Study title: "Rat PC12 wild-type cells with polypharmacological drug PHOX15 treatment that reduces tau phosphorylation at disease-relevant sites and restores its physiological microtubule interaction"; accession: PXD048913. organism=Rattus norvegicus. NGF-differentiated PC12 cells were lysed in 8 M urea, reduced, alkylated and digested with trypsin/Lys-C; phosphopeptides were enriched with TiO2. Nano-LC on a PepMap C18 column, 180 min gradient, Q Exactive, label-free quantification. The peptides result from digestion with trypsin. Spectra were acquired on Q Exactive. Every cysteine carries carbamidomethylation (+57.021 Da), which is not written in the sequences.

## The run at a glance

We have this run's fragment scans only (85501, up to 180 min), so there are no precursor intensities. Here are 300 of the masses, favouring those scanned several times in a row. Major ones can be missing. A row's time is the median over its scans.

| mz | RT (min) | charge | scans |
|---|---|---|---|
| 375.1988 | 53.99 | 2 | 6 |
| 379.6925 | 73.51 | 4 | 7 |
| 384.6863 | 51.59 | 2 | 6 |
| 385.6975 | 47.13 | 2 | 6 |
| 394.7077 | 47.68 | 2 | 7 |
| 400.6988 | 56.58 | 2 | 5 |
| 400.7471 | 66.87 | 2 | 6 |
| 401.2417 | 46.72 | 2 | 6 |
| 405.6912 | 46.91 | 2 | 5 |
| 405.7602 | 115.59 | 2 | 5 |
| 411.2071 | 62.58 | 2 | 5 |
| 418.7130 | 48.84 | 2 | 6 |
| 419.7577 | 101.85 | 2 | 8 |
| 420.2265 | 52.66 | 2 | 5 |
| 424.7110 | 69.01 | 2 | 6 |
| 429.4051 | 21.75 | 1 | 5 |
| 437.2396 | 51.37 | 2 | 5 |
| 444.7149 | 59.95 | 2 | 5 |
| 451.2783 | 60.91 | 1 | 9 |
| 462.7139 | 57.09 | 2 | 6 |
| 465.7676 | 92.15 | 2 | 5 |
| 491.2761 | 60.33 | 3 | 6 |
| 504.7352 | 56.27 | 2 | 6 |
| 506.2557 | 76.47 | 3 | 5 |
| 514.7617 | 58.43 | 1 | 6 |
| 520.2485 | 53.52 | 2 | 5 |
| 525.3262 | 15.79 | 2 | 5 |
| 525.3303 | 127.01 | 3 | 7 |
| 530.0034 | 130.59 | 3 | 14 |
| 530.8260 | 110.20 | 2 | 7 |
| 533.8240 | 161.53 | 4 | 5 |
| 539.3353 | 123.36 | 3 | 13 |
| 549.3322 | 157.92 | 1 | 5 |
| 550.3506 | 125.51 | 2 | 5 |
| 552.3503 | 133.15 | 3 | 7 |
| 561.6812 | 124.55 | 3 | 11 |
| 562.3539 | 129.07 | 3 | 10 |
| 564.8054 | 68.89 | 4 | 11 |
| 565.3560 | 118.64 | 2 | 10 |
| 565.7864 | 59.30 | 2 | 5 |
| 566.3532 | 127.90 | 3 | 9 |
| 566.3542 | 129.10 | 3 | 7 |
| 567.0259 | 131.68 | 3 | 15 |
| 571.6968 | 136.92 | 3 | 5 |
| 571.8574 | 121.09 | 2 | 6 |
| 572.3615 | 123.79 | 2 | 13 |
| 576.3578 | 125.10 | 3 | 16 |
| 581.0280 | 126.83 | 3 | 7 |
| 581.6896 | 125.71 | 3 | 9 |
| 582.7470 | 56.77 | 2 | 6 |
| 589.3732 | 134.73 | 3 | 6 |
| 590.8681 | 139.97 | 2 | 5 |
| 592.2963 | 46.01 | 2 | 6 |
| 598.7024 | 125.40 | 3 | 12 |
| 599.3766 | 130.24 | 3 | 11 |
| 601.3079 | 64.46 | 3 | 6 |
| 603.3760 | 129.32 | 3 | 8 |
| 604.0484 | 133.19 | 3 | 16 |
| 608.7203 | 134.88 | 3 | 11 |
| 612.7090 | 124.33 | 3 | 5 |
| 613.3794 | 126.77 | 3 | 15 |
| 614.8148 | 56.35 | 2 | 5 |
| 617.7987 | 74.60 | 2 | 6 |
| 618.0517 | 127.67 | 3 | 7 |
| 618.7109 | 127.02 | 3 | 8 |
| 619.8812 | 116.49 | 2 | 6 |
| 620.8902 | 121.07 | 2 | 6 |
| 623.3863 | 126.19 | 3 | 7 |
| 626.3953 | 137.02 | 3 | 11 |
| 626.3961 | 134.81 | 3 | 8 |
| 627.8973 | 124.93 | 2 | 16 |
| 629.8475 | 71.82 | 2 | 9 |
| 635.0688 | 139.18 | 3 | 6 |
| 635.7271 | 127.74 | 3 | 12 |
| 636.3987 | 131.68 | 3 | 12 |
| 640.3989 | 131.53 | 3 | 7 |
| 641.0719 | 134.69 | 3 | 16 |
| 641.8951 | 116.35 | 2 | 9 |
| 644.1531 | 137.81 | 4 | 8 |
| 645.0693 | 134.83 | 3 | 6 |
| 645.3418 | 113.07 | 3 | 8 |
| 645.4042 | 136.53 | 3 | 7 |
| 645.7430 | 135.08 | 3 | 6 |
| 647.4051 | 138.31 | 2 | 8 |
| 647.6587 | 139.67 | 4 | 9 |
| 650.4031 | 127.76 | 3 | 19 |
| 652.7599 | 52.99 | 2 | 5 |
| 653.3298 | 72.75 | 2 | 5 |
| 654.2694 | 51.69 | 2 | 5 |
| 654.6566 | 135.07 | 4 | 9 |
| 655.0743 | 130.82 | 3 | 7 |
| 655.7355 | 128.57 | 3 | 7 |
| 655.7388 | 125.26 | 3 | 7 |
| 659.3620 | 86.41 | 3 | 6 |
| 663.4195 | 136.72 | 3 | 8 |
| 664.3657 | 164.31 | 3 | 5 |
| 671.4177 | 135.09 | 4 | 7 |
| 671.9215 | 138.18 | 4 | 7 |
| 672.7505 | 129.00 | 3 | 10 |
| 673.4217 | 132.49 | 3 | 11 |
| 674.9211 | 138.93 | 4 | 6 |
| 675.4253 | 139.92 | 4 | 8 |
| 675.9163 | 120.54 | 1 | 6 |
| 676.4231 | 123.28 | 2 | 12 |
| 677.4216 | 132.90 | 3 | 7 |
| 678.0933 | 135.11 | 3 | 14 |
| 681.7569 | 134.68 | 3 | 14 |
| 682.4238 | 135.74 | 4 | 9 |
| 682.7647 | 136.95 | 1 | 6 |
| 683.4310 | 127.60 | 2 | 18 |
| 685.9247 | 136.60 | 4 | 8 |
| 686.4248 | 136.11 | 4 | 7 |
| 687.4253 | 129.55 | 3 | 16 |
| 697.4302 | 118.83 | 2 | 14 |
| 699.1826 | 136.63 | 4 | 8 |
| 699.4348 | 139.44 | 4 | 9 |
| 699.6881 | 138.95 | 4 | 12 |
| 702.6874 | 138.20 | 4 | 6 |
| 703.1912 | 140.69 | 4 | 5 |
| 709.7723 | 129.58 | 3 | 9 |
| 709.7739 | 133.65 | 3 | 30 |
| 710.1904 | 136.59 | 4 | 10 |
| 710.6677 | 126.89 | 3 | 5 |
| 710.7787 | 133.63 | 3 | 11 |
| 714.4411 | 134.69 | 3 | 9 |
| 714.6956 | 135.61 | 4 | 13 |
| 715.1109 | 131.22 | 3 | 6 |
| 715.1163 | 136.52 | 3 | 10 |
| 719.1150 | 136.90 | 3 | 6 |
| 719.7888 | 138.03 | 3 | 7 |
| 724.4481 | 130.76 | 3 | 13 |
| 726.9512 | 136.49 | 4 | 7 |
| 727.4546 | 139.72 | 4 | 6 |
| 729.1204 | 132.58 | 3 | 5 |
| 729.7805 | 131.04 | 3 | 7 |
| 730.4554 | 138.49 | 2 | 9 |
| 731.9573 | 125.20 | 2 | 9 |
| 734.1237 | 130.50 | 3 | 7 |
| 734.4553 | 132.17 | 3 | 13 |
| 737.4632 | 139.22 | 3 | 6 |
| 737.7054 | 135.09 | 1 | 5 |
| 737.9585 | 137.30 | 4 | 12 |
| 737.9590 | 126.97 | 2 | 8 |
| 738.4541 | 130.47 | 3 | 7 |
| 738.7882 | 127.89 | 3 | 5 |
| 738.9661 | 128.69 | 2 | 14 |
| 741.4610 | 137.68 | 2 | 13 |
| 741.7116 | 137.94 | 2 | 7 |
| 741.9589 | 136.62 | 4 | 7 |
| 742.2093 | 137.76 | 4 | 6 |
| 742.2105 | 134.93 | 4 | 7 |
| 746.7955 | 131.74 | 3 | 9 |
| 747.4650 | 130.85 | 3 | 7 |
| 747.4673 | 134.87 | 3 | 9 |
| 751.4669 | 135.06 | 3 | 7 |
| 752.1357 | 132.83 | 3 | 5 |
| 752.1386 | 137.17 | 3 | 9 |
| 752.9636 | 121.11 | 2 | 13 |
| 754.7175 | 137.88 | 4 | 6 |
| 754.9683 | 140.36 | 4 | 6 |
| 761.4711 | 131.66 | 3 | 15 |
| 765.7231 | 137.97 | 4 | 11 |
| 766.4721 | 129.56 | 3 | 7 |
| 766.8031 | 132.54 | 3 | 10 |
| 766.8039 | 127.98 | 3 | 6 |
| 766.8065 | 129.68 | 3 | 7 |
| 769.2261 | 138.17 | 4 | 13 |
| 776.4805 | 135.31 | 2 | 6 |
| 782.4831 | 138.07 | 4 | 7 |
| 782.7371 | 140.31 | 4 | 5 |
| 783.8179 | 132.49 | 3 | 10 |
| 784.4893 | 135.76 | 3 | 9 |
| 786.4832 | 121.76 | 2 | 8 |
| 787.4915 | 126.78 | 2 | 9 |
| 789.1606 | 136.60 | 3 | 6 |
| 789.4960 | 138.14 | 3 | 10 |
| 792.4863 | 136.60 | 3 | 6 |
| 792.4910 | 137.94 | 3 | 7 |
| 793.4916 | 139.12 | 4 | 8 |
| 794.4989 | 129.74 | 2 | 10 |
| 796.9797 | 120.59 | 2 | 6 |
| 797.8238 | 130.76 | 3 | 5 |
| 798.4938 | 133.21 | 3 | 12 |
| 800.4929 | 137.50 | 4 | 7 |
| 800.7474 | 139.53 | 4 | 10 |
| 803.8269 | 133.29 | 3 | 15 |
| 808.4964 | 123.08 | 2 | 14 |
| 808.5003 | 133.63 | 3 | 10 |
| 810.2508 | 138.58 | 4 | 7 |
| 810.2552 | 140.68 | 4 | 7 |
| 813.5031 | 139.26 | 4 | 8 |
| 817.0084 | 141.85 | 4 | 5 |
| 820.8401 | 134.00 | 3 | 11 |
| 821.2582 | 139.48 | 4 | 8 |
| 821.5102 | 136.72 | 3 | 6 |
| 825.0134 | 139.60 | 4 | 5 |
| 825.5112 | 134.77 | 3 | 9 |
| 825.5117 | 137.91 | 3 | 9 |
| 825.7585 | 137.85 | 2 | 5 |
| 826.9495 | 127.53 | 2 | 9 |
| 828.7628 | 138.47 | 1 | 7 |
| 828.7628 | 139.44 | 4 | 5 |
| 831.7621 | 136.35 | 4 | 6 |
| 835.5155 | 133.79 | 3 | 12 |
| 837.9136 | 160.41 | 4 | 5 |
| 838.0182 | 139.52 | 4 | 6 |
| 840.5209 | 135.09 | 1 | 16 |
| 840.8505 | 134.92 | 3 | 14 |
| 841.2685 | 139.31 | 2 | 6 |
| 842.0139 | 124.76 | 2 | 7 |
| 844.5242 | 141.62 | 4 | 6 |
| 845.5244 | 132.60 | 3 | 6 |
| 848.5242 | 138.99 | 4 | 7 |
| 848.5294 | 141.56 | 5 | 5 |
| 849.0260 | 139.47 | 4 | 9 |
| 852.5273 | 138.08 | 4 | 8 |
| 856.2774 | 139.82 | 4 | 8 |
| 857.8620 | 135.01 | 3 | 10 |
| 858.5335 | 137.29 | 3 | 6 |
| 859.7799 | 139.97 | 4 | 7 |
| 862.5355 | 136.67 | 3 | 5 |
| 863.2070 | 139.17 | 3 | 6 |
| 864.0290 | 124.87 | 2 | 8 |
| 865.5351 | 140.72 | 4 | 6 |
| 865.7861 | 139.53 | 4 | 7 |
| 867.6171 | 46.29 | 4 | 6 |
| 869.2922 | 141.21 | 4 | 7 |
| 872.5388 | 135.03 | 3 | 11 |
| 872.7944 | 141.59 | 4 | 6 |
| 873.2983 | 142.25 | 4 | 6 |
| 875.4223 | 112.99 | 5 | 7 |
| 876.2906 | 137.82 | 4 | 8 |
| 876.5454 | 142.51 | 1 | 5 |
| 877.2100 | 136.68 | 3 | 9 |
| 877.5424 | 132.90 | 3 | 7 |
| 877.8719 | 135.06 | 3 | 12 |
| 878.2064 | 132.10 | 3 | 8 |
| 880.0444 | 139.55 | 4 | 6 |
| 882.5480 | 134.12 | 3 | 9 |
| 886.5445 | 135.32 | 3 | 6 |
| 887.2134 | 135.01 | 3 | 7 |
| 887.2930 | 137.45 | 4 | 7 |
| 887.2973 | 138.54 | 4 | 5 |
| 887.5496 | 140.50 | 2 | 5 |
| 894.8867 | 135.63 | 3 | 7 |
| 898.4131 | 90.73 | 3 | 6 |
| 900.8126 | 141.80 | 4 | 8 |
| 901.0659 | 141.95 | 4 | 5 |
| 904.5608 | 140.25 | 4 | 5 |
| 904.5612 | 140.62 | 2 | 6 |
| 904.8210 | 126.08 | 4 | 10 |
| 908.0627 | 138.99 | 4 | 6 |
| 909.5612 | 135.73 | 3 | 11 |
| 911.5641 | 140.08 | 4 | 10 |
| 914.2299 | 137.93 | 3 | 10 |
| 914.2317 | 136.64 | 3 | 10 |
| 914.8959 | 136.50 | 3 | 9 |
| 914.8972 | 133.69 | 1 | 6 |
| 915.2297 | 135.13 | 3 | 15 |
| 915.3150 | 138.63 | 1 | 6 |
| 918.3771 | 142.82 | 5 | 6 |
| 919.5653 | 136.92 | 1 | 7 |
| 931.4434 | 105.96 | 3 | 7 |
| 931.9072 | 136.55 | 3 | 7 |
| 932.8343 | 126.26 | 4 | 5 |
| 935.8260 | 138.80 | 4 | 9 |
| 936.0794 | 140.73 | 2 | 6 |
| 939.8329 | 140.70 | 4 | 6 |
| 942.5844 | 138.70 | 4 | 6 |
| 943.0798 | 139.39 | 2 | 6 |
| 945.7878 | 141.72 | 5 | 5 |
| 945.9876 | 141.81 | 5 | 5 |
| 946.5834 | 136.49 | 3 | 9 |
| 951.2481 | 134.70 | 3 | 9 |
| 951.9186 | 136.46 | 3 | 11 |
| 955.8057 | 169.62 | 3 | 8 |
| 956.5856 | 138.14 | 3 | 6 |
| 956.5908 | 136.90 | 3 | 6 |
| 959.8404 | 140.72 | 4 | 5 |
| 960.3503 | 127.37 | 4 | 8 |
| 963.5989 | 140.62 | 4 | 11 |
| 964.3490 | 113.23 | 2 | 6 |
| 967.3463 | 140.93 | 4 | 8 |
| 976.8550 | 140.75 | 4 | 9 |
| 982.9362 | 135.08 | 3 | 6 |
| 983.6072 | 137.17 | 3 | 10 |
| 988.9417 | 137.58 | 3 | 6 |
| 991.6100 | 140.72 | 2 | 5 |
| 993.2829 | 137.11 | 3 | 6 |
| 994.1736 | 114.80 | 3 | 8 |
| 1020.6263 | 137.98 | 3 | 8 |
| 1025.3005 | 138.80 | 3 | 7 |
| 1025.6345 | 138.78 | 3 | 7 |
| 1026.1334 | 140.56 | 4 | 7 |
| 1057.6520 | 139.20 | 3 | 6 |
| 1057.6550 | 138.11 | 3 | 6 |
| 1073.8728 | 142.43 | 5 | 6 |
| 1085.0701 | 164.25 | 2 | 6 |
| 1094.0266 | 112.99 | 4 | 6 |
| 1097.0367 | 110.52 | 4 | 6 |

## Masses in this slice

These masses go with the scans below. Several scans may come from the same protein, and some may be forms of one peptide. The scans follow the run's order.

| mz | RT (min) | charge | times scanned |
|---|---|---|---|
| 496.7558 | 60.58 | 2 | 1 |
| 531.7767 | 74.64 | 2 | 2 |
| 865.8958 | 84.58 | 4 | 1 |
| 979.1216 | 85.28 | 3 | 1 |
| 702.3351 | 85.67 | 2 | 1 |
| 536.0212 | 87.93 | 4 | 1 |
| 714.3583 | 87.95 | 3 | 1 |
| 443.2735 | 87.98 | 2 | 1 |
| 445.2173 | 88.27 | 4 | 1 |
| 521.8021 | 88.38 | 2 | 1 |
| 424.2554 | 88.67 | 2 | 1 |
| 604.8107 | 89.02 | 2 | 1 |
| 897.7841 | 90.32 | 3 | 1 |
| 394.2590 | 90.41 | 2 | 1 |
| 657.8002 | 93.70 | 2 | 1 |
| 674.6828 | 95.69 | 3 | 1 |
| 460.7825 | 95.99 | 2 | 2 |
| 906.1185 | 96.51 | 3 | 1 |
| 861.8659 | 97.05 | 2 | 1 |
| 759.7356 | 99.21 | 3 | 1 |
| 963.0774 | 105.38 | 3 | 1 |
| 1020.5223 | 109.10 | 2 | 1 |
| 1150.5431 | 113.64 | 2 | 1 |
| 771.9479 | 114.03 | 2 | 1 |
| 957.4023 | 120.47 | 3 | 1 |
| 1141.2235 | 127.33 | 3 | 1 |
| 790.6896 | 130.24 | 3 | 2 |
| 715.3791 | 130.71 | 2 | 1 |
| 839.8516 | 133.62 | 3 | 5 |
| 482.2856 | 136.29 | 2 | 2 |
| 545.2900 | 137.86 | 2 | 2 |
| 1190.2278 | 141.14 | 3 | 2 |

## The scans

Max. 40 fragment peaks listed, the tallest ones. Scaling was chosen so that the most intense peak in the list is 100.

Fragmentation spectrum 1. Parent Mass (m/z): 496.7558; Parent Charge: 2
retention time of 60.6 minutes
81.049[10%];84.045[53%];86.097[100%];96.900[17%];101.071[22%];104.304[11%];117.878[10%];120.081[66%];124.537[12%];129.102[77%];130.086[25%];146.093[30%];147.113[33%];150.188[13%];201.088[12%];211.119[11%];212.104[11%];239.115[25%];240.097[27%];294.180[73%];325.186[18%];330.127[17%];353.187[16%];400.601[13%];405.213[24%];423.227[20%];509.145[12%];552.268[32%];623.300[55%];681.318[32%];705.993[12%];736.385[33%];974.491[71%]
Match: QQIAEEFK
Match probability: 99%
Marked peaks: L/I immonium at 86.097, y1-H2O at 129.102, y2 at 294.180, F immonium at 120.081, y5 at 623.300, E-H2O immonium at 84.045, y6 at 736.385, y1 at 147.113, y4 at 552.268, b6-H2O at 681.318, b2-NH3 at 240.097, y1-NH3 at 130.086, b2-H2O at 239.115, y3-H2O at 405.213, a1 at 101.071, y3 at 423.227, int(AEE) at 330.127, b3-NH3 at 353.187, int(AE) at 201.088

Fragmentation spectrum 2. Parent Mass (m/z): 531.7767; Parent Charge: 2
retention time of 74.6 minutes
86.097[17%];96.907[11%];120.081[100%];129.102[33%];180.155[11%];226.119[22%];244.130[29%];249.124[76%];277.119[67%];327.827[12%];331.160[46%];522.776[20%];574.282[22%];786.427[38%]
Match: FEVLDKPQS
Match probability: 90%
Marked peaks: F immonium at 120.081, a2 at 249.124, b2 at 277.119, y3 at 331.160, y7 at 786.427, int(DK) at 244.130, int(PQ) at 226.119, y5 at 574.282, precursor-H2O^2+ at 522.776, L/I immonium at 86.097

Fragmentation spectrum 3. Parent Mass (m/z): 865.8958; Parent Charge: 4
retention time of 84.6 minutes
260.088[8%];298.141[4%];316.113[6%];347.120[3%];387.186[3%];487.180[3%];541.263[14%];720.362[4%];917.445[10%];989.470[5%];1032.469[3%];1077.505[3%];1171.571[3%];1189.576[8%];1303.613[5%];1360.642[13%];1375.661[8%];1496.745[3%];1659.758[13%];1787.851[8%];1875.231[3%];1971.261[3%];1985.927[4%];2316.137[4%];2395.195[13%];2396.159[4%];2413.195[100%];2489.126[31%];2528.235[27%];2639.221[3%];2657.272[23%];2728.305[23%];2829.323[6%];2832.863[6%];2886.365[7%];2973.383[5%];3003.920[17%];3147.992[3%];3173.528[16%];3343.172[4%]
Match: DLSGDSGTAEDPSLLNTKPSDGGTLDGNQRDEAK
Match probability: 90%
Marked peaks: y23 at 2413.195, y24 at 2528.235, y25 at 2657.272, y26 at 2728.305, y13 at 1360.642, y16 at 1659.758, y23-H2O at 2395.195, y8 at 917.445, int(SGD) at 260.088, y17 at 1787.851, y28 at 2886.365, y27 at 2829.323, int(AED) at 316.113, y12 at 1303.613, y29 at 2973.383, y23-NH3 at 2396.159, b20 at 1985.927, b3-H2O at 298.141, y22 at 2316.137, y9 at 1032.469, int(SGDS) at 347.120, y25-H2O at 2639.221
Further peaks fit a co-eluting peptide: LSPEPEAAHGSIPGPGVD, charge 2, m/z 865.42; its peaks: y4 at 387.186, y6 at 541.263, b10 at 989.470, b12 at 1189.576

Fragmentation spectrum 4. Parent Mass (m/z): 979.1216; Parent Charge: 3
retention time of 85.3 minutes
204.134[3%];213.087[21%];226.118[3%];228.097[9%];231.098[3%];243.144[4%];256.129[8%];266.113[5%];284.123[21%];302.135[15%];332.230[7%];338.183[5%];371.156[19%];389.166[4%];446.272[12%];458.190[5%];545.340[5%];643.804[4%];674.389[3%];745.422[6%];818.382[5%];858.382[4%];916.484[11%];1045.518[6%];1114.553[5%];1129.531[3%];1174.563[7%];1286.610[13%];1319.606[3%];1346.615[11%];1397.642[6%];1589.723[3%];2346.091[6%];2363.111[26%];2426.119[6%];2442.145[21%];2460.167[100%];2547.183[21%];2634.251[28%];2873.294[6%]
Match: [Acetyl]-TSASSPPAFRLETSDGDEEGNAEVNKGK
Match probability: 99%
Marked peaks: y23 at 2460.167, y25 at 2634.251, y22 at 2363.111, y24 at 2547.183, y23-H2O at 2442.145, b3-H2O at 284.123, b2-H2O at 213.087, b4-H2O at 371.156, b3 at 302.135, y4 at 446.272, y13 at 1346.615, y9 at 916.484, y11 at 1174.563, y3 at 332.230, y10 at 1045.518, y7 at 745.422, y22-NH3 at 2346.091, y5 at 545.340, b5-H2O at 458.190, int(NK) at 243.144, b4 at 389.166, b2 at 231.098, y2 at 204.134, b15 at 1589.723, y6 at 674.389

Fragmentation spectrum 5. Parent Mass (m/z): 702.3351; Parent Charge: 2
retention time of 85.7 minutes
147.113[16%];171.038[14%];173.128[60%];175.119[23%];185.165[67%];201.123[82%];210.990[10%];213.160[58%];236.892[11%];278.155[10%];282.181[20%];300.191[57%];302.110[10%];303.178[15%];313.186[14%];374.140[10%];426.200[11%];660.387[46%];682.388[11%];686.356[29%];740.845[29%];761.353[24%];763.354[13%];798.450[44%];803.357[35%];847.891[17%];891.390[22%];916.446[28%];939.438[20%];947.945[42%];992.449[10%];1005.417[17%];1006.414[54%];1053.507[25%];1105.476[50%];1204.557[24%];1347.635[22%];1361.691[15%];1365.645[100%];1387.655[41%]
Match: SLVVDEGEDDLGR
Match probability: 90%
Marked peaks: b2 at 201.123, a2 at 173.128, b3 at 300.191, y7 at 761.353, y1 at 175.119, b3-H2O at 282.181, y9 at 1005.417

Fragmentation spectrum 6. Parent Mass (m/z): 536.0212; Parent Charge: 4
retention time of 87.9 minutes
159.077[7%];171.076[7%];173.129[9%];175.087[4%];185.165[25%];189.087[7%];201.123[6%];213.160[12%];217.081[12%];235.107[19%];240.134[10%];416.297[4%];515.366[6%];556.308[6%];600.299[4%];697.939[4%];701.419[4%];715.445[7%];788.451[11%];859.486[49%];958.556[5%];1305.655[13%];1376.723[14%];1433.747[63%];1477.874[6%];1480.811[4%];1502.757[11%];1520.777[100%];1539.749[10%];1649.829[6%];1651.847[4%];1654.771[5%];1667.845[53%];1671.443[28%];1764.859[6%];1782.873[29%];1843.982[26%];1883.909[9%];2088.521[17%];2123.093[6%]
Match: GTVTDFSGFDGRADAEVLRK
Match probability: 99%
Marked peaks: y14 at 1520.777, y13 at 1433.747, y15 at 1667.845, y16 at 1782.873, int(FS) at 235.107, y12 at 1376.723, int(TD) at 217.081, y14-H2O at 1502.757, b3-H2O at 240.134, y17 at 1883.909, int(TV-CO) at 173.129, int(TD-CO) at 189.087, b2 at 159.077, y6 at 715.445, y15-H2O at 1649.829, y16-H2O at 1764.859, y4 at 515.366, int(TV) at 201.123, y3 at 416.297
Further peaks fit a co-eluting peptide: LVASAEQLLK, charge 2, m/z 536.32; its peaks: b2 at 213.160, y6 at 701.419, y7 at 788.451, y8 at 859.486, y9 at 958.556

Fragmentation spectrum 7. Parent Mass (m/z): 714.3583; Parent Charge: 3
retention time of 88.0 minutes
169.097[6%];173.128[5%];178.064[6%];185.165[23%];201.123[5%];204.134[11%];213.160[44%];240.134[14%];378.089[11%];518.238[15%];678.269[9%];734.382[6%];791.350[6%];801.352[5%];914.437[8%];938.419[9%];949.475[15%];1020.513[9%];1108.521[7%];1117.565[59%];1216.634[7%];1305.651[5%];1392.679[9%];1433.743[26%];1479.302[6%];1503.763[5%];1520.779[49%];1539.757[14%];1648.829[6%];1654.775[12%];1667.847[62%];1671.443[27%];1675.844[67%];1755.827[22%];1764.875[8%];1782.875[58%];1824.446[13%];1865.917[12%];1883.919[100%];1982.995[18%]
The same neutral mass as scan 6, in a different charge state and at about the same time. The peaks in common include scan 6's y13, y14, y15, y16 and y17.
Match: GTVTDFSGFDGRADAEVLRK
Match probability: 90%
Marked peaks: y17 at 1883.919, y15 at 1667.847, y16 at 1782.875, y14 at 1520.779, y13 at 1433.743, y18 at 1982.995, b3-H2O at 240.134, y17-H2O at 1865.917, y16-H2O at 1764.875, int(TV) at 201.123, y14-NH3 at 1503.763, int(TV-CO) at 173.128
Further peaks fit a co-eluting peptide: LVVPASQCGSLIGK, charge 2, m/z 714.90; its peaks: y2 at 204.134, b2 at 213.160, y7 at 734.382, y9 at 949.475, y10 at 1020.513, y11 at 1117.565, y12 at 1216.634

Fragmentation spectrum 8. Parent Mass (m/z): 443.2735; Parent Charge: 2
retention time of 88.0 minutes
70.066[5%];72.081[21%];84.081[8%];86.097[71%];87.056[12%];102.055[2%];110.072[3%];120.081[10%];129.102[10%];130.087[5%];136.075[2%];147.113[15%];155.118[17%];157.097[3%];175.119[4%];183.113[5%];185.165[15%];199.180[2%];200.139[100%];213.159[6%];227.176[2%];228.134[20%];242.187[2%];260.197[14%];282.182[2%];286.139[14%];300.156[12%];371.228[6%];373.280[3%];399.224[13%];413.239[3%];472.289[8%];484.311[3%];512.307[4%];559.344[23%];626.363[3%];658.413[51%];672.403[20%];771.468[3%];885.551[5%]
Match: [Carbamyl]-LAADVILK
Match probability: 85%
Marked peaks: a2 at 200.139, L/I immonium at 86.097, y6 at 658.413, V immonium at 72.081, b2 at 228.134, int(VI-CO) at 185.165, y1 at 147.113, y2 at 260.197, int(ADV) at 286.139, int(ADVI) at 399.224, a1 at 129.102, K-NH3 immonium at 84.081, int(VI) at 213.159, y1-NH3 at 130.087, b1 at 157.097, y3 at 373.280, int(IL) at 227.176, int(IL-CO) at 199.180, y2-H2O at 242.187

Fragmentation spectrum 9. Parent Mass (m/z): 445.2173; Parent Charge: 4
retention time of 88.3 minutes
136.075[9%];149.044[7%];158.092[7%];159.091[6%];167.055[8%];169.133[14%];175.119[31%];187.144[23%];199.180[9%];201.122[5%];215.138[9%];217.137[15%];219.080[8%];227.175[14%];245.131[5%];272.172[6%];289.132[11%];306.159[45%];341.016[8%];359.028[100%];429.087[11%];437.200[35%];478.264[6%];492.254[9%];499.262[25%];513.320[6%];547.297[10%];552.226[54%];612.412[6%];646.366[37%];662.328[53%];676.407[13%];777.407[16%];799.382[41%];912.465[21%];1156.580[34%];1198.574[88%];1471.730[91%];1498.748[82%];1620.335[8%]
Match: NRLDYHISVQDMMR
Match probability: 99%
Marked peaks: y4 at 552.226, b5 at 662.328, y2 at 306.159, b6 at 799.382, y3 at 437.200, y1 at 175.119, b4 at 499.262, b7 at 912.465, y2-NH3 at 289.132, Y immonium at 136.075, y1-NH3 at 158.092

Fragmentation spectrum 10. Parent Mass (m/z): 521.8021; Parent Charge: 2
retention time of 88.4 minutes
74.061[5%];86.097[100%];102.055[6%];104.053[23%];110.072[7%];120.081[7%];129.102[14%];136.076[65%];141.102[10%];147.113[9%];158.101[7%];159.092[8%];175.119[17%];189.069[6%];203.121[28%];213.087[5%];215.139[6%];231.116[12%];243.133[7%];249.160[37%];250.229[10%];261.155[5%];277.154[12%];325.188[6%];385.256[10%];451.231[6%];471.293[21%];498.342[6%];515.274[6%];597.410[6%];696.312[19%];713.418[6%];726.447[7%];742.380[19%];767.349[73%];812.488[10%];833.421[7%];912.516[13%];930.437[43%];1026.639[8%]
Match: MVVLEPLNK
Match probability: 99%
Marked peaks: L/I immonium at 86.097, a2 at 203.121, M immonium at 104.053, y4 at 471.293, y1-H2O at 129.102, b2 at 231.116, y7 at 812.488, y1 at 147.113, y6 at 713.418, E immonium at 102.055, int(PLN) at 325.188, y2 at 261.155

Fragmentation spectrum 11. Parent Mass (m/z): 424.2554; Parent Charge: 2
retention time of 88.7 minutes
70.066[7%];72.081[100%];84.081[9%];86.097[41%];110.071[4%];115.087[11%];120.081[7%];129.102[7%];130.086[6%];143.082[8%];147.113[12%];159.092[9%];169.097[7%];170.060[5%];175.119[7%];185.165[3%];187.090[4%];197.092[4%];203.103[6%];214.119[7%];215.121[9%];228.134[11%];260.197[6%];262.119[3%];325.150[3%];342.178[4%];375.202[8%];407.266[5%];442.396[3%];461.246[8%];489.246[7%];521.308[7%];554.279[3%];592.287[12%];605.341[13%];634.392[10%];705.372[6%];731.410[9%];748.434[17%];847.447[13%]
Match: VNLNFIK
Match probability: 99%
Marked peaks: V immonium at 72.081, L/I immonium at 86.097, y6 at 748.434, y1 at 147.113, int(NL) at 228.134, y5 at 634.392, y6-NH3 at 731.410, K-NH3 immonium at 84.081, int(LNF) at 375.202, b2 at 214.119, int(NLNF) at 489.246, y1-H2O at 129.102, F immonium at 120.081, y4 at 521.308, y1-NH3 at 130.086, y2 at 260.197, y3 at 407.266, b2-NH3 at 197.092, int(NLN) at 342.178, int(NF) at 262.119

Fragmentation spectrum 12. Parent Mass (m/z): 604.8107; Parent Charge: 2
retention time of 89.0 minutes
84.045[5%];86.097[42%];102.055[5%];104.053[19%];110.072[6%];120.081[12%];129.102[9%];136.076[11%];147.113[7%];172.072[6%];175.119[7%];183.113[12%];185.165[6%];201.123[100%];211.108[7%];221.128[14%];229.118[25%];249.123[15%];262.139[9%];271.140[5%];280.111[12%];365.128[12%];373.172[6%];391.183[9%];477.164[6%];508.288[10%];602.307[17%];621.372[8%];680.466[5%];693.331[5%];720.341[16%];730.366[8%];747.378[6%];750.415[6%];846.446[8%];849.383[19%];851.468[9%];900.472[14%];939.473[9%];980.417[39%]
Match: EVETEIYGLR
Match probability: 99%
Marked peaks: a2 at 201.123, L/I immonium at 86.097, b2 at 229.118, Y immonium at 136.076, y4 at 508.288, y7 at 851.468, y5 at 621.372, y1 at 175.119, b2-H2O at 211.108, y6 at 750.415, E-H2O immonium at 84.045, a1 at 102.055

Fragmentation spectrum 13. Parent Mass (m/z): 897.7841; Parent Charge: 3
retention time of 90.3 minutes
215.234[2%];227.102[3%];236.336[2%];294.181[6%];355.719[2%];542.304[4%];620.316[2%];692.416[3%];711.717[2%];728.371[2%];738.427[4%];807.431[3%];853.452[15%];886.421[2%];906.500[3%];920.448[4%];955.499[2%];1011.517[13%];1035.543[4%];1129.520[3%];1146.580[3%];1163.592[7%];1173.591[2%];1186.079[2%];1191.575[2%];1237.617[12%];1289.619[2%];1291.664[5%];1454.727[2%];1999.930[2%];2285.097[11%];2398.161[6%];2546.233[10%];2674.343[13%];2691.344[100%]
Match: RLASGGPVDTGPEYQQEVDRELFK
Match probability: 99%
Marked peaks: precursor at 2691.344, b9 at 853.452, b11 at 1011.517, b13 at 1237.617, b21 at 2285.097, y9 at 1163.592, b22 at 2398.161, y2 at 294.181, y10 at 1291.664, y8 at 1035.543, b8 at 738.427, b6 at 542.304, y7 at 906.500, y9-NH3 at 1146.580, y6 at 807.431, y5 at 692.416, int(PE) at 227.102, y11 at 1454.727, b19 at 1999.930

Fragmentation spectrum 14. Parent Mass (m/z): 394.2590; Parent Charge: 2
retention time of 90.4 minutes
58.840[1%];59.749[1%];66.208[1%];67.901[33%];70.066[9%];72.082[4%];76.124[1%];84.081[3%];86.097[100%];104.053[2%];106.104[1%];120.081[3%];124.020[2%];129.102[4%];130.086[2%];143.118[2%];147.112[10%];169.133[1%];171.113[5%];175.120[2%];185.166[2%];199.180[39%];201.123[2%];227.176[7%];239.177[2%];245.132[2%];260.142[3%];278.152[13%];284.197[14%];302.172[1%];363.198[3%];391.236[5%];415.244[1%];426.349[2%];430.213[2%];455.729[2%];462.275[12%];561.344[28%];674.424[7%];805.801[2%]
Match: LIVALMK
Match probability: 98%
Marked peaks: L/I immonium at 86.097, a2 at 199.180, y5 at 561.344, int(IVA) at 284.197, y2 at 278.152, y4 at 462.275, y1 at 147.112, y6 at 674.424, b2 at 227.176, int(VA) at 171.113, y3 at 391.236, y1-H2O at 129.102, V immonium at 72.082, K-NH3 immonium at 84.081, y2-H2O at 260.142, y1-NH3 at 130.086, int(LM) at 245.132, M immonium at 104.053, int(VA-CO) at 143.118

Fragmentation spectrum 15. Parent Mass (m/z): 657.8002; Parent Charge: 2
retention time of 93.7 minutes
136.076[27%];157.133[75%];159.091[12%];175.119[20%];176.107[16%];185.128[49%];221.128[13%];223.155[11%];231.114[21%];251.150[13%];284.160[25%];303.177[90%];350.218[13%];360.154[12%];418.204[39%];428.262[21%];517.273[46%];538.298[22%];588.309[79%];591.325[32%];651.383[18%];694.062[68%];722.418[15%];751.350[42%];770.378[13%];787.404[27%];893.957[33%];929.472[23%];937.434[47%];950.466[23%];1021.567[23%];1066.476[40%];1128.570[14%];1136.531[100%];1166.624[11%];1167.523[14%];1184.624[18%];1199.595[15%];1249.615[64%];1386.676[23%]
Match: FTEWCYGPVR
Match probability: 99%
Marked peaks: y7 at 937.434, y6 at 751.350, y8 at 1066.476, y5 at 591.325, Y immonium at 136.076, y4 at 428.262, b2-H2O at 231.114, y1 at 175.119, y9 at 1167.523, a2 at 221.128, b3-H2O at 360.154, W immonium at 159.091
Further peaks fit a co-eluting peptide: LASTLVHLGEYQAAVDGAR, charge 3, m/z 657.68; its peaks: b2 at 185.128, y3 at 303.177, y4 at 418.204, y5 at 517.273, y6 at 588.309, b7 at 722.418, y8 at 787.404, y9 at 950.466, b10 at 1021.567, y11 at 1136.531, b11 at 1184.624, y12 at 1249.615, y13 at 1386.676

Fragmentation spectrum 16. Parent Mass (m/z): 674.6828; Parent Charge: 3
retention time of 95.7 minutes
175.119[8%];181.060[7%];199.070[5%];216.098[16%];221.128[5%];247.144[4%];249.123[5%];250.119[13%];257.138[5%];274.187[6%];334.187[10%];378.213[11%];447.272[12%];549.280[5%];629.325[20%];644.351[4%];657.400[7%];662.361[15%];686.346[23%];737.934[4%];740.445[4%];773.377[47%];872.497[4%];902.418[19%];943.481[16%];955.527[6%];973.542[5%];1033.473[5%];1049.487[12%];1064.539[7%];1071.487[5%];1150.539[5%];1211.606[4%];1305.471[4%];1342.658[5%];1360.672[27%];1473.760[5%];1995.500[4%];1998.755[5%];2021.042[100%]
Match: SQPVHLPLTFESGPEEVR
Match probability: 99%
Marked peaks: y7 at 773.377, y12 at 1360.672, y6 at 686.346, y5 at 629.325, y8 at 902.418, b2 at 216.098, b6 at 662.361, int(PVHL) at 447.272, y9 at 1049.487, int(PVH) at 334.187, y1 at 175.119, b9-H2O at 955.527, y2 at 274.187, y12-H2O at 1342.658, b9 at 973.542, y13 at 1473.760, int(TF-CO) at 221.128, y10 at 1150.539, int(TF) at 249.123, b5 at 549.280, b2-NH3 at 199.070, b8 at 872.497, b6-H2O at 644.351

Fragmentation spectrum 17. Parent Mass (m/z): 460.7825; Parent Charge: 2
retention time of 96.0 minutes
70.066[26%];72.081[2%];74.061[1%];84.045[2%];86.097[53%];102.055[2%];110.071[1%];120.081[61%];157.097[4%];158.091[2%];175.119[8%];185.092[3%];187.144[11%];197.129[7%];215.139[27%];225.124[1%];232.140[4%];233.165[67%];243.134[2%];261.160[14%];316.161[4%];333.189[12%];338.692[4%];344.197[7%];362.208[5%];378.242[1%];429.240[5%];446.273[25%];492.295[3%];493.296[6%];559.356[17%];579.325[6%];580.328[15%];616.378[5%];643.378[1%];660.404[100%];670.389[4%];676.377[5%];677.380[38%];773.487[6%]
Match: FITILGTR
Match probability: 99%
Marked peaks: y6 at 660.404, a2 at 233.165, F immonium at 120.081, L/I immonium at 86.097, int(IT) at 215.139, y4 at 446.273, y5 at 559.356, b2 at 261.160, y3 at 333.189, int(IT-CO) at 187.144, y1 at 175.119, b3-H2O at 344.197, int(IT-H2O) at 197.129, y7 at 773.487, b3 at 362.208, y3-NH3 at 316.161, y1-NH3 at 158.091, y7-H2O^2+ at 378.242, y6-NH3 at 643.378, T immonium at 74.061

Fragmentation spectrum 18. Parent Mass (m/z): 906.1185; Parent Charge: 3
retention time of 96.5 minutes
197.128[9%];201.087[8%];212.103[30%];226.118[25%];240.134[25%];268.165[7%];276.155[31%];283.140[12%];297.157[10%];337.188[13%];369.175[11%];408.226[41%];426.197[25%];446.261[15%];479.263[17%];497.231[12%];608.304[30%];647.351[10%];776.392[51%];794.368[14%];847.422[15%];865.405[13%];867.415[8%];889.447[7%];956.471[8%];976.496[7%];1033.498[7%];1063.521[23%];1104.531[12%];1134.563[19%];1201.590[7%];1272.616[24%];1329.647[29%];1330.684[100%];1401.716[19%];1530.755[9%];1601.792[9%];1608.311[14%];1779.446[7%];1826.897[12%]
Match: no peptide assigned

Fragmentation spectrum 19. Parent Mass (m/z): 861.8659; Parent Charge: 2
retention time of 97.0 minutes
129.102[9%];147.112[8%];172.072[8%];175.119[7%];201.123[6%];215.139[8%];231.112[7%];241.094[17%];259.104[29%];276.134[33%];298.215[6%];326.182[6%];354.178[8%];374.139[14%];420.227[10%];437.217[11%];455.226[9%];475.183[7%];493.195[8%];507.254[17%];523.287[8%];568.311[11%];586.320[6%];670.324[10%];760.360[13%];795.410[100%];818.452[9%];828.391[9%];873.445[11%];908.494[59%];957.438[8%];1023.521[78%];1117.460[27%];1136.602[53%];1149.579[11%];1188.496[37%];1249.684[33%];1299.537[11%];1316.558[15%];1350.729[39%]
Match: AGFMQACESAYSSWK
Match probability: 99%
Marked peaks: y10 at 1188.496, b3 at 276.134, y9 at 1117.460, y4 at 507.254, y11 at 1316.558, y11-NH3 at 1299.537, y5 at 670.324, y3 at 420.227, y1-H2O at 129.102, y7 at 828.391, y1 at 147.112, y8 at 957.438
Further peaks fit a co-eluting peptide: GNSLTLIDLPGHESLR, charge 2, m/z 861.46; its peaks: b2 at 172.072, y1 at 175.119, b3 at 259.104, b6 at 586.320, y7 at 795.410, y8 at 908.494, y9 at 1023.521, y10 at 1136.602, y11 at 1249.684, y12 at 1350.729

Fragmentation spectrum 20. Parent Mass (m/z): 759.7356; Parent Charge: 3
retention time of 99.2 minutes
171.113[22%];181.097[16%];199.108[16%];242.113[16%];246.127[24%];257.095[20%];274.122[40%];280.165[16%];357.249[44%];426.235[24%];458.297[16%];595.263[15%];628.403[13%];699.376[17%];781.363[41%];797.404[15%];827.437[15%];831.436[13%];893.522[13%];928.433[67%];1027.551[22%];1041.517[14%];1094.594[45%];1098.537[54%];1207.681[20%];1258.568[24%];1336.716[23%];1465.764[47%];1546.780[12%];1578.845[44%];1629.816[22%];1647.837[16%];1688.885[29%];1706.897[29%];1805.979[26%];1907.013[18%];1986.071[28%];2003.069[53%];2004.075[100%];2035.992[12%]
Match: LCPTVQLEEISNHQGLTPLK
Match probability: 99%
Marked peaks: y18 at 2004.075, y13 at 1465.764, y10 at 1094.594, y3 at 357.249, y14 at 1578.845, b2 at 274.122, y15 at 1706.897, y15-H2O at 1688.885, y18-H2O at 1986.071, y16 at 1805.979, int(PTVQ) at 426.235, a2 at 246.127, y12 at 1336.716, int(GL) at 171.113, y11 at 1207.681, y17 at 1907.013, int(PT) at 199.108, int(PT-H2O) at 181.097, y4 at 458.297, y6 at 628.403, y8 at 893.522

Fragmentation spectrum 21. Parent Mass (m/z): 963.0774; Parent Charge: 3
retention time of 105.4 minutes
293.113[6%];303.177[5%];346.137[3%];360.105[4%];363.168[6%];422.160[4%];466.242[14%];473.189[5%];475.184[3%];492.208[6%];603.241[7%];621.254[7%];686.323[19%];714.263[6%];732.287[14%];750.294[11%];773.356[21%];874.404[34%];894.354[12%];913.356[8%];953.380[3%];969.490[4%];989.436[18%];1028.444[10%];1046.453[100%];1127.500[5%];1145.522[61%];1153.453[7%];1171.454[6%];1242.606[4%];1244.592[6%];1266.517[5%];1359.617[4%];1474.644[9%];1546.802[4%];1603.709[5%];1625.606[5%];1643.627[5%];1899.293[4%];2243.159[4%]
Match: QAYEEEYGSNLEDDVVGDTSGYYQR
Match probability: 99%
Marked peaks: y9 at 1046.453, y10 at 1145.522, y7 at 874.404, y6 at 773.356, y5 at 686.323, y8 at 989.436, b6-H2O at 732.287, y3 at 466.242, b6 at 750.294, y9-H2O at 1028.444, y13 at 1474.644, b7 at 913.356, b5 at 621.254, b5-H2O at 603.241, b10-H2O at 1153.453, b10 at 1171.454, int(YE) at 293.113, y11 at 1244.592, b3 at 363.168, b4 at 492.208, int(LEDD) at 473.189, b14 at 1643.627, y10-H2O at 1127.500, b11-H2O at 1266.517, y2 at 303.177, y12 at 1359.617, int(EDD) at 360.105, b4-NH3 at 475.184, b3-NH3 at 346.137

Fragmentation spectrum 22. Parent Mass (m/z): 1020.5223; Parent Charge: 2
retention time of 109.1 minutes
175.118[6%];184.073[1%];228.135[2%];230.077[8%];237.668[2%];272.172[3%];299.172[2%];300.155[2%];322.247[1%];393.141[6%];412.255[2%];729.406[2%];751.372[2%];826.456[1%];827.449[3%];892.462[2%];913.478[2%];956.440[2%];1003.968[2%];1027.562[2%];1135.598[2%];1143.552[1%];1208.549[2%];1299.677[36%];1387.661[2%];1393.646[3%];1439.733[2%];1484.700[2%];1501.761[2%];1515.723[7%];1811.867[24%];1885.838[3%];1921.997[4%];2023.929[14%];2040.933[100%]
Match: IALNLEECALSPISQEPR
Match probability: 90%
Marked peaks: y13 at 1515.723, y1 at 175.118, y2 at 272.172, b4 at 412.255, y8 at 913.478, y7 at 826.456

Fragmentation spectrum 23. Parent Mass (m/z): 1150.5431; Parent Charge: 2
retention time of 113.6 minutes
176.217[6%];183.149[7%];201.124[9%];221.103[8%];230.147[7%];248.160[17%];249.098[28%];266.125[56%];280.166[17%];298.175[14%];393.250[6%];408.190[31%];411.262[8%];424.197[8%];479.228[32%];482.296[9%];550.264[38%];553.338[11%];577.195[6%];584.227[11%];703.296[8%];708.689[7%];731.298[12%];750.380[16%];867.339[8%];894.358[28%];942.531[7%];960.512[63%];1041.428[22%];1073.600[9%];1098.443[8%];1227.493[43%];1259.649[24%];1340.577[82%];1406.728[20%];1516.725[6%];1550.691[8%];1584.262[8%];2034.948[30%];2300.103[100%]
Match: HQGTCFYFGELPLSLAACTK
Match probability: 99%
Marked peaks: b11 at 1340.577, y9 at 960.512, b2 at 266.125, b10 at 1227.493, y5 at 550.264, y4 at 479.228, y3 at 408.190, y18 at 2034.948, b7 at 894.358, b2-NH3 at 249.098, y12 at 1259.649, b8 at 1041.428, y13 at 1406.728, int(PLS-H2O) at 280.166, y2 at 248.160, y7 at 750.380, int(PLS) at 298.175, b6 at 731.298, b5 at 584.227, int(PLSLA) at 482.296, y10 at 1073.600, int(LS) at 201.124, int(LPLS) at 411.262, a6 at 703.296, b9 at 1098.443, b4 at 424.197, b13 at 1550.691, y2-H2O at 230.147

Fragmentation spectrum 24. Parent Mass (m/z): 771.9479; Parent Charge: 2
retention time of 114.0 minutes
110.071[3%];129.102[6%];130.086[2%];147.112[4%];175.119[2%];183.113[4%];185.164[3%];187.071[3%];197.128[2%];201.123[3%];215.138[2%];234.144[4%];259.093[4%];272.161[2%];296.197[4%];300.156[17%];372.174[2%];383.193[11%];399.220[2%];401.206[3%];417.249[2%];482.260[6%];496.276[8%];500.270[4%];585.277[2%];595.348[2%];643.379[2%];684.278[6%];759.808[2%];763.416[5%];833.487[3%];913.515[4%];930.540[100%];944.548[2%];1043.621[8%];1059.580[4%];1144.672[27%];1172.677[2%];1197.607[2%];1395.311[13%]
Match: ADLVTLPPYVTVVR
Match probability: 99%
Marked peaks: y8 at 930.540, y10 at 1144.672, b3 at 300.156, y9 at 1043.621, b5-H2O at 482.260, y8-NH3 at 913.515, int(VT-H2O) at 183.113, b5 at 500.270, y7 at 833.487, int(VT) at 201.123, b2 at 187.071, y7^2+ at 417.249, int(TL) at 215.138, a3 at 272.161, int(TL-H2O) at 197.128, b6-H2O at 595.348, b4 at 399.220, y1 at 175.119
Further peaks fit a co-eluting peptide: EELIDAIRQELSK, charge 2, m/z 772.42; its peaks: y1 at 147.112, y2 at 234.144, b2 at 259.093, b3 at 372.174, y8 at 944.548, y9 at 1059.580, b10 at 1197.607

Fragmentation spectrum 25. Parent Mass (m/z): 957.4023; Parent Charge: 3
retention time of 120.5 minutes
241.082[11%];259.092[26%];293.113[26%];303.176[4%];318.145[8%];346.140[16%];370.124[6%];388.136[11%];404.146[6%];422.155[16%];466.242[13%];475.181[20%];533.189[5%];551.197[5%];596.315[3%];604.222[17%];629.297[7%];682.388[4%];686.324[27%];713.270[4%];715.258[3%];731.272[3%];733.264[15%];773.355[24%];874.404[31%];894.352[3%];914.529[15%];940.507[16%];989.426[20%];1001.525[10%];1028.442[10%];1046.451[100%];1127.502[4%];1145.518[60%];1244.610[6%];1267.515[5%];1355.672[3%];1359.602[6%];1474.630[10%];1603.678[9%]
Compared with scan 21, this peptide measures about 17.03 Da lighter. The peaks in common include that scan's y5, y6, y7, y8, y9, y10, y12 and y13. Shifted by that mass: scan 21's b3 to 346.140, b4 to 475.181, b5 to 604.222, b6 to 733.264.
Match: [Gln->pyro-Glu]-QAYEEEYGSNLEDDVVGDTSGYYQR
Match probability: 99%
Marked peaks: y9 at 1046.451, y10 at 1145.518, y7 at 874.404, y5 at 686.324, int(YE) at 293.113, int(EE) at 259.092, y6 at 773.355, b4 at 475.181, y8 at 989.426, b5 at 604.222, int(YEE) at 422.155, b3 at 346.140, b6 at 733.264, y3 at 466.242, int(EE-H2O) at 241.082, int(EEE) at 388.136, y13 at 1474.630, y9-H2O at 1028.442, y14 at 1603.678, a3 at 318.145, y4 at 629.297, int(YEE-H2O) at 404.146, y12 at 1359.602, int(EEE-H2O) at 370.124, b11 at 1267.515, int(YEEE) at 551.197, y2 at 303.176, y10-H2O at 1127.502, b6-H2O at 715.258

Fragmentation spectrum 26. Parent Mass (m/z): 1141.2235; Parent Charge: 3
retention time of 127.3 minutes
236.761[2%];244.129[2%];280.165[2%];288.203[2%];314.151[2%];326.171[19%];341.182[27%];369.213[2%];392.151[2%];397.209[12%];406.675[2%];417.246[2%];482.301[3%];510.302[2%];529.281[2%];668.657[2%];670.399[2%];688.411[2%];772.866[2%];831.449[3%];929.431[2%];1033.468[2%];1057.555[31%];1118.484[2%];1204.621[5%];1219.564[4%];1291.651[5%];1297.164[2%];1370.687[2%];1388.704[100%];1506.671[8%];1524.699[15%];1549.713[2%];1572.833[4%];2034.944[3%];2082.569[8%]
Match: SSMPAGSVTHYGYSVPLDALPSFPETLAEELR
Match probability: 90%
Marked peaks: y12 at 1388.704, y9 at 1057.555, int(PLD) at 326.171, b15 at 1524.699, int(PLDA) at 397.209, b15-H2O at 1506.671, y10 at 1204.621, y11 at 1291.651, y14 at 1572.833, y7 at 831.449, y2 at 288.203, int(GSV) at 244.129, y9^2+ at 529.281, b11 at 1118.484, y12-H2O at 1370.687, y3 at 417.246, int(ALPS) at 369.213

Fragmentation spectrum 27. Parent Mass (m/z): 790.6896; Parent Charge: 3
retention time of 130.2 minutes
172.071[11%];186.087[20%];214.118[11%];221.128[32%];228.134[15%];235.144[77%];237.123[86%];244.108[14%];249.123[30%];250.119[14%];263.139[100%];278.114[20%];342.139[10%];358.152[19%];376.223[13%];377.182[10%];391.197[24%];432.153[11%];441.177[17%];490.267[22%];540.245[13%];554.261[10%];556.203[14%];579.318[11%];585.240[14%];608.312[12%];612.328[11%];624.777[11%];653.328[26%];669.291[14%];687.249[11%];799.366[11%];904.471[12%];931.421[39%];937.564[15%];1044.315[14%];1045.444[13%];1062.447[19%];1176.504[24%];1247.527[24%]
Match: VYINYYDMNAANVGWNGSTFA
Match probability: 90%
Marked peaks: b2 at 263.139, y2 at 237.123, a2 at 235.144, b7 at 931.421, int(TF-CO) at 221.128, int(TF) at 249.123, b5 at 653.328, b10 at 1247.527, int(YIN) at 391.197, b9 at 1176.504, b4 at 490.267, int(NY) at 278.114, int(NA) at 186.087, int(GWN) at 358.152, int(NYY) at 441.177, int(IN) at 228.134, int(GW) at 244.108, int(NY-CO) at 250.119, int(NYYD) at 556.203, b8-NH3 at 1045.444, b3 at 376.223, int(NV) at 214.118, int(NG) at 172.071, int(DMNA) at 432.153, b6-NH3 at 799.366, int(YINY) at 554.261

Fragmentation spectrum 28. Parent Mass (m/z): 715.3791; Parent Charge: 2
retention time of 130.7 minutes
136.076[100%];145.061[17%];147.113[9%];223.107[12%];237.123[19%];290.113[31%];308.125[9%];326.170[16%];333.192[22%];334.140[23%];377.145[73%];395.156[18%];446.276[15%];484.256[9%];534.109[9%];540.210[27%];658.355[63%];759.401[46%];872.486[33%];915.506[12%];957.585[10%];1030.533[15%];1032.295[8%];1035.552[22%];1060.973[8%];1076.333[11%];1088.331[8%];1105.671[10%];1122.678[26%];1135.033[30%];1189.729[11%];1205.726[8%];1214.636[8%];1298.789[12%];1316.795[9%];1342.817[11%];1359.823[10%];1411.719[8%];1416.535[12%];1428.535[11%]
Match: QSALDYFLFAVR
Match probability: 90%
Marked peaks: Y immonium at 136.076, y8 at 1030.533, y7 at 915.506, y10 at 1214.636

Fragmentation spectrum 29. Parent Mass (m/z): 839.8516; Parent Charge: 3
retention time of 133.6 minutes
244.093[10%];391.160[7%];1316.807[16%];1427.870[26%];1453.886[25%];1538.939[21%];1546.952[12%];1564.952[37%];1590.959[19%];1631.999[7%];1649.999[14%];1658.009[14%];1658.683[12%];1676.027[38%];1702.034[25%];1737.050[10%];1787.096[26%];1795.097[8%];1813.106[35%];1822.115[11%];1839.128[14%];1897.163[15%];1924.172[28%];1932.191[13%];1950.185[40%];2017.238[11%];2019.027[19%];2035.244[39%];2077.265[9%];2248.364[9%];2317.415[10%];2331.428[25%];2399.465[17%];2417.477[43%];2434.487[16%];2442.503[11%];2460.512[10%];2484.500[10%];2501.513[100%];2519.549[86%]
Match: unidentified

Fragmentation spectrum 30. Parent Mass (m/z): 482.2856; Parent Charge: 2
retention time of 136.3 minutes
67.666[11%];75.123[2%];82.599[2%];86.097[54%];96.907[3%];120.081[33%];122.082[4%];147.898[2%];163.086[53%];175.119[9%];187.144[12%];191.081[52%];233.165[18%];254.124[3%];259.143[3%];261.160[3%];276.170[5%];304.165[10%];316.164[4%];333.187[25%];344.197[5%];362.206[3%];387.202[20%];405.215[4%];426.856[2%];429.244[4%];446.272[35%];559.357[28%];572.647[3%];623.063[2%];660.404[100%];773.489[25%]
Compared with scan 17, this peptide measures about 43.01 Da heavier. Recurring here: scan 17's y1, y3, y4, y5, y6 and y7. Shifted by that mass: that scan's b2 to 304.165, b3 to 405.215.
Match: [Carbamyl]-FITILGTR
Match probability: 90%
Marked peaks: y6 at 660.404, L/I immonium at 86.097, a1 at 163.086, b1 at 191.081, y4 at 446.272, F immonium at 120.081, y5 at 559.357, y3 at 333.187, y7 at 773.489, b3-H2O at 387.202, b2 at 304.165, y1 at 175.119, y2 at 276.170, b3 at 405.215, y4-NH3 at 429.244, y3-NH3 at 316.164, y2-NH3 at 259.143

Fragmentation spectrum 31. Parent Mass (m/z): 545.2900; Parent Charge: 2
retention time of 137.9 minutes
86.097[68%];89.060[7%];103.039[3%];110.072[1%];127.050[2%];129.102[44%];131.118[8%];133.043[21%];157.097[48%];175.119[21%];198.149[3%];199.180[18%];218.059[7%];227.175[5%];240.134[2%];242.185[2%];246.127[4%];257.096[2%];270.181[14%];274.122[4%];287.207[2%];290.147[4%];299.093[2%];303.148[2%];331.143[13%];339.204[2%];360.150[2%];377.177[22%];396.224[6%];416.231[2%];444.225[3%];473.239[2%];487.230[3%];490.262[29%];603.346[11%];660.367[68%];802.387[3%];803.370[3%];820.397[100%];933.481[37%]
Match: [Carbamyl]-LLCGLLSDR
Match probability: 85%
Marked peaks: y7 at 820.397, L/I immonium at 86.097, y6 at 660.367, b1 at 157.097, a1 at 129.102, y8 at 933.481, y4 at 490.262, y3 at 377.177, C(cam) immonium at 133.043, y1 at 175.119, int(LL-CO) at 199.180, b2 at 270.181, int(LCG) at 331.143, y5 at 603.346, int(CG) at 218.059, int(LL) at 227.175, y2 at 290.147, int(LC) at 274.122, int(LC-CO) at 246.127, y7-NH3 at 803.370, y7-H2O at 802.387, int(LCGL) at 444.225, b4 at 487.230, y3-NH3 at 360.150, a2 at 242.185, y4-NH3 at 473.239

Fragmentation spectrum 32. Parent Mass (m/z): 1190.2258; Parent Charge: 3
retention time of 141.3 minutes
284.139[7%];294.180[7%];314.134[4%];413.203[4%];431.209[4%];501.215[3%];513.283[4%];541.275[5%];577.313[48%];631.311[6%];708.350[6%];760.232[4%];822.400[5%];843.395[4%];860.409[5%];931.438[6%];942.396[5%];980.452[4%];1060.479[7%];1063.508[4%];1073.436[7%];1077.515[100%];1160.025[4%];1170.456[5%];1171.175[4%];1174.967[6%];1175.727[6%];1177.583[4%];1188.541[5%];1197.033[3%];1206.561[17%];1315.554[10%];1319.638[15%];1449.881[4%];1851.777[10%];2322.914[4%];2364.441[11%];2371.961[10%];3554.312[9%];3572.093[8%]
Match: no confident match

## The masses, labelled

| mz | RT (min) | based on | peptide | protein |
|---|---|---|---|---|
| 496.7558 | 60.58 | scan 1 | QQIAEEFK | Anxa5 |
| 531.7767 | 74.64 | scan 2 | FEVLDKPQS | Atp5pf |
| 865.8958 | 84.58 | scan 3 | DLSGDSGTAEDPSLLNTKPSDGGTLDGNQRDEAK | Ogfr |
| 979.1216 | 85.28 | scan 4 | [Acetyl]-TSASSPPAFRLETSDGDEEGNAEVNKGK | Trpv2 |
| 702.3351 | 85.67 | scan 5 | SLVVDEGEDDLGR | Ccs |
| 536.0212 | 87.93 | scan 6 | GTVTDFSGFDGRADAEVLRK | Anxa5 |
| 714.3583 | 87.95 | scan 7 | GTVTDFSGFDGRADAEVLRK | Anxa5 |
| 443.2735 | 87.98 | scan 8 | [Carbamyl]-LAADVILK | Cip2a |
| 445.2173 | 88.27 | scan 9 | NRLDYHISVQDMMR | Atp5pb |
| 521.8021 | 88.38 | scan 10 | MVVLEPLNK | Trpv2 |
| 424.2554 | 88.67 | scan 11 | VNLNFIK | Trpv2 |
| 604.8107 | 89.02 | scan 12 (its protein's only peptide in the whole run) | EVETEIYGLR | Riox2 (rests on one peptide) |
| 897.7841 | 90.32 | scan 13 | RLASGGPVDTGPEYQQEVDRELFK | Atp5pf |
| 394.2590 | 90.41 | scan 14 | LIVALMK | Anxa5 |
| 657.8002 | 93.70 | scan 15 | FTEWCYGPVR | Trpv2 |
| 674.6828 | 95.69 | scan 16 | SQPVHLPLTFESGPEEVR | Epidermal growth factor receptor kinase substrate 8-like protein 2 (A6HXU8) |
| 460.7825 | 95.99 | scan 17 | FITILGTR | Anxa5 |
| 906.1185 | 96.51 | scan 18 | not assigned | - |
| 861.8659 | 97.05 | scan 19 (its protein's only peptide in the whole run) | AGFMQACESAYSSWK | Pacc1 (rests on one peptide) |
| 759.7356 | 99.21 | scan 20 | LCPTVQLEEISNHQGLTPLK | Trpv2 |
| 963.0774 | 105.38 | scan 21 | QAYEEEYGSNLEDDVVGDTSGYYQR | Anxa5 |
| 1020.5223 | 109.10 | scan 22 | IALNLEECALSPISQEPR | Ogfr |
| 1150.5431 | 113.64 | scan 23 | HQGTCFYFGELPLSLAACTK | Trpv2 |
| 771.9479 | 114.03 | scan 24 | ADLVTLPPYVTVVR | Lrrc47 |
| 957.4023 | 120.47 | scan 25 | [Gln->pyro-Glu]-QAYEEEYGSNLEDDVVGDTSGYYQR | Anxa5 |
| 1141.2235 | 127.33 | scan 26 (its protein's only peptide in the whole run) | SSMPAGSVTHYGYSVPLDALPSFPETLAEELR | Hap1 (rests on one peptide) |
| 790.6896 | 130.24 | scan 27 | VYINYYDMNAANVGWNGSTFA | Mif |
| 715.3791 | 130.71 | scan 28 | QSALDYFLFAVR | Ogfr |
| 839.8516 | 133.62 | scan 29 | not assigned | - |
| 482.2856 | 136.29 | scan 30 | [Carbamyl]-FITILGTR | Anxa5 |
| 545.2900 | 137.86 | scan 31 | [Carbamyl]-LLCGLLSDR | Mif |
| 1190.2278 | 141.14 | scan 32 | not assigned | - |

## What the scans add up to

- Scans 1, 6, 7, 14, 17, 21, 25 and 30: 5 peptides of Annexin A5 (Anxa5, P14668). These scans cover residues 5-24, 49-56, 78-84, 125-149 and 192-199 of its 319 residues.
- Scans 2 and 13: 2 peptides of ATP synthase peripheral stalk subunit F6, mitochondrial (Atp5pf, P21571). These scans cover residues 54-77 and 100-108 of its 108 residues.
- Scans 3, 22 and 28: 3 peptides of Opioid growth factor receptor (Ogfr, Q9QXY4). These scans cover residues 241-252, 325-358 and 393-410 of its 580 residues.
- Scans 4, 10, 11, 15, 20 and 23: 6 peptides of Transient receptor potential cation channel subfamily V member 2 (Trpv2, Q9WUD2). These scans cover residues 2-29, 52-58, 202-221, 281-300, 330-339 and 372-380 of its 761 residues.
- Scans 27 and 31: 2 peptides of Macrophage migration inhibitory factor (Mif, P30904). These scans cover residues 79-87 and 95-115 of its 115 residues.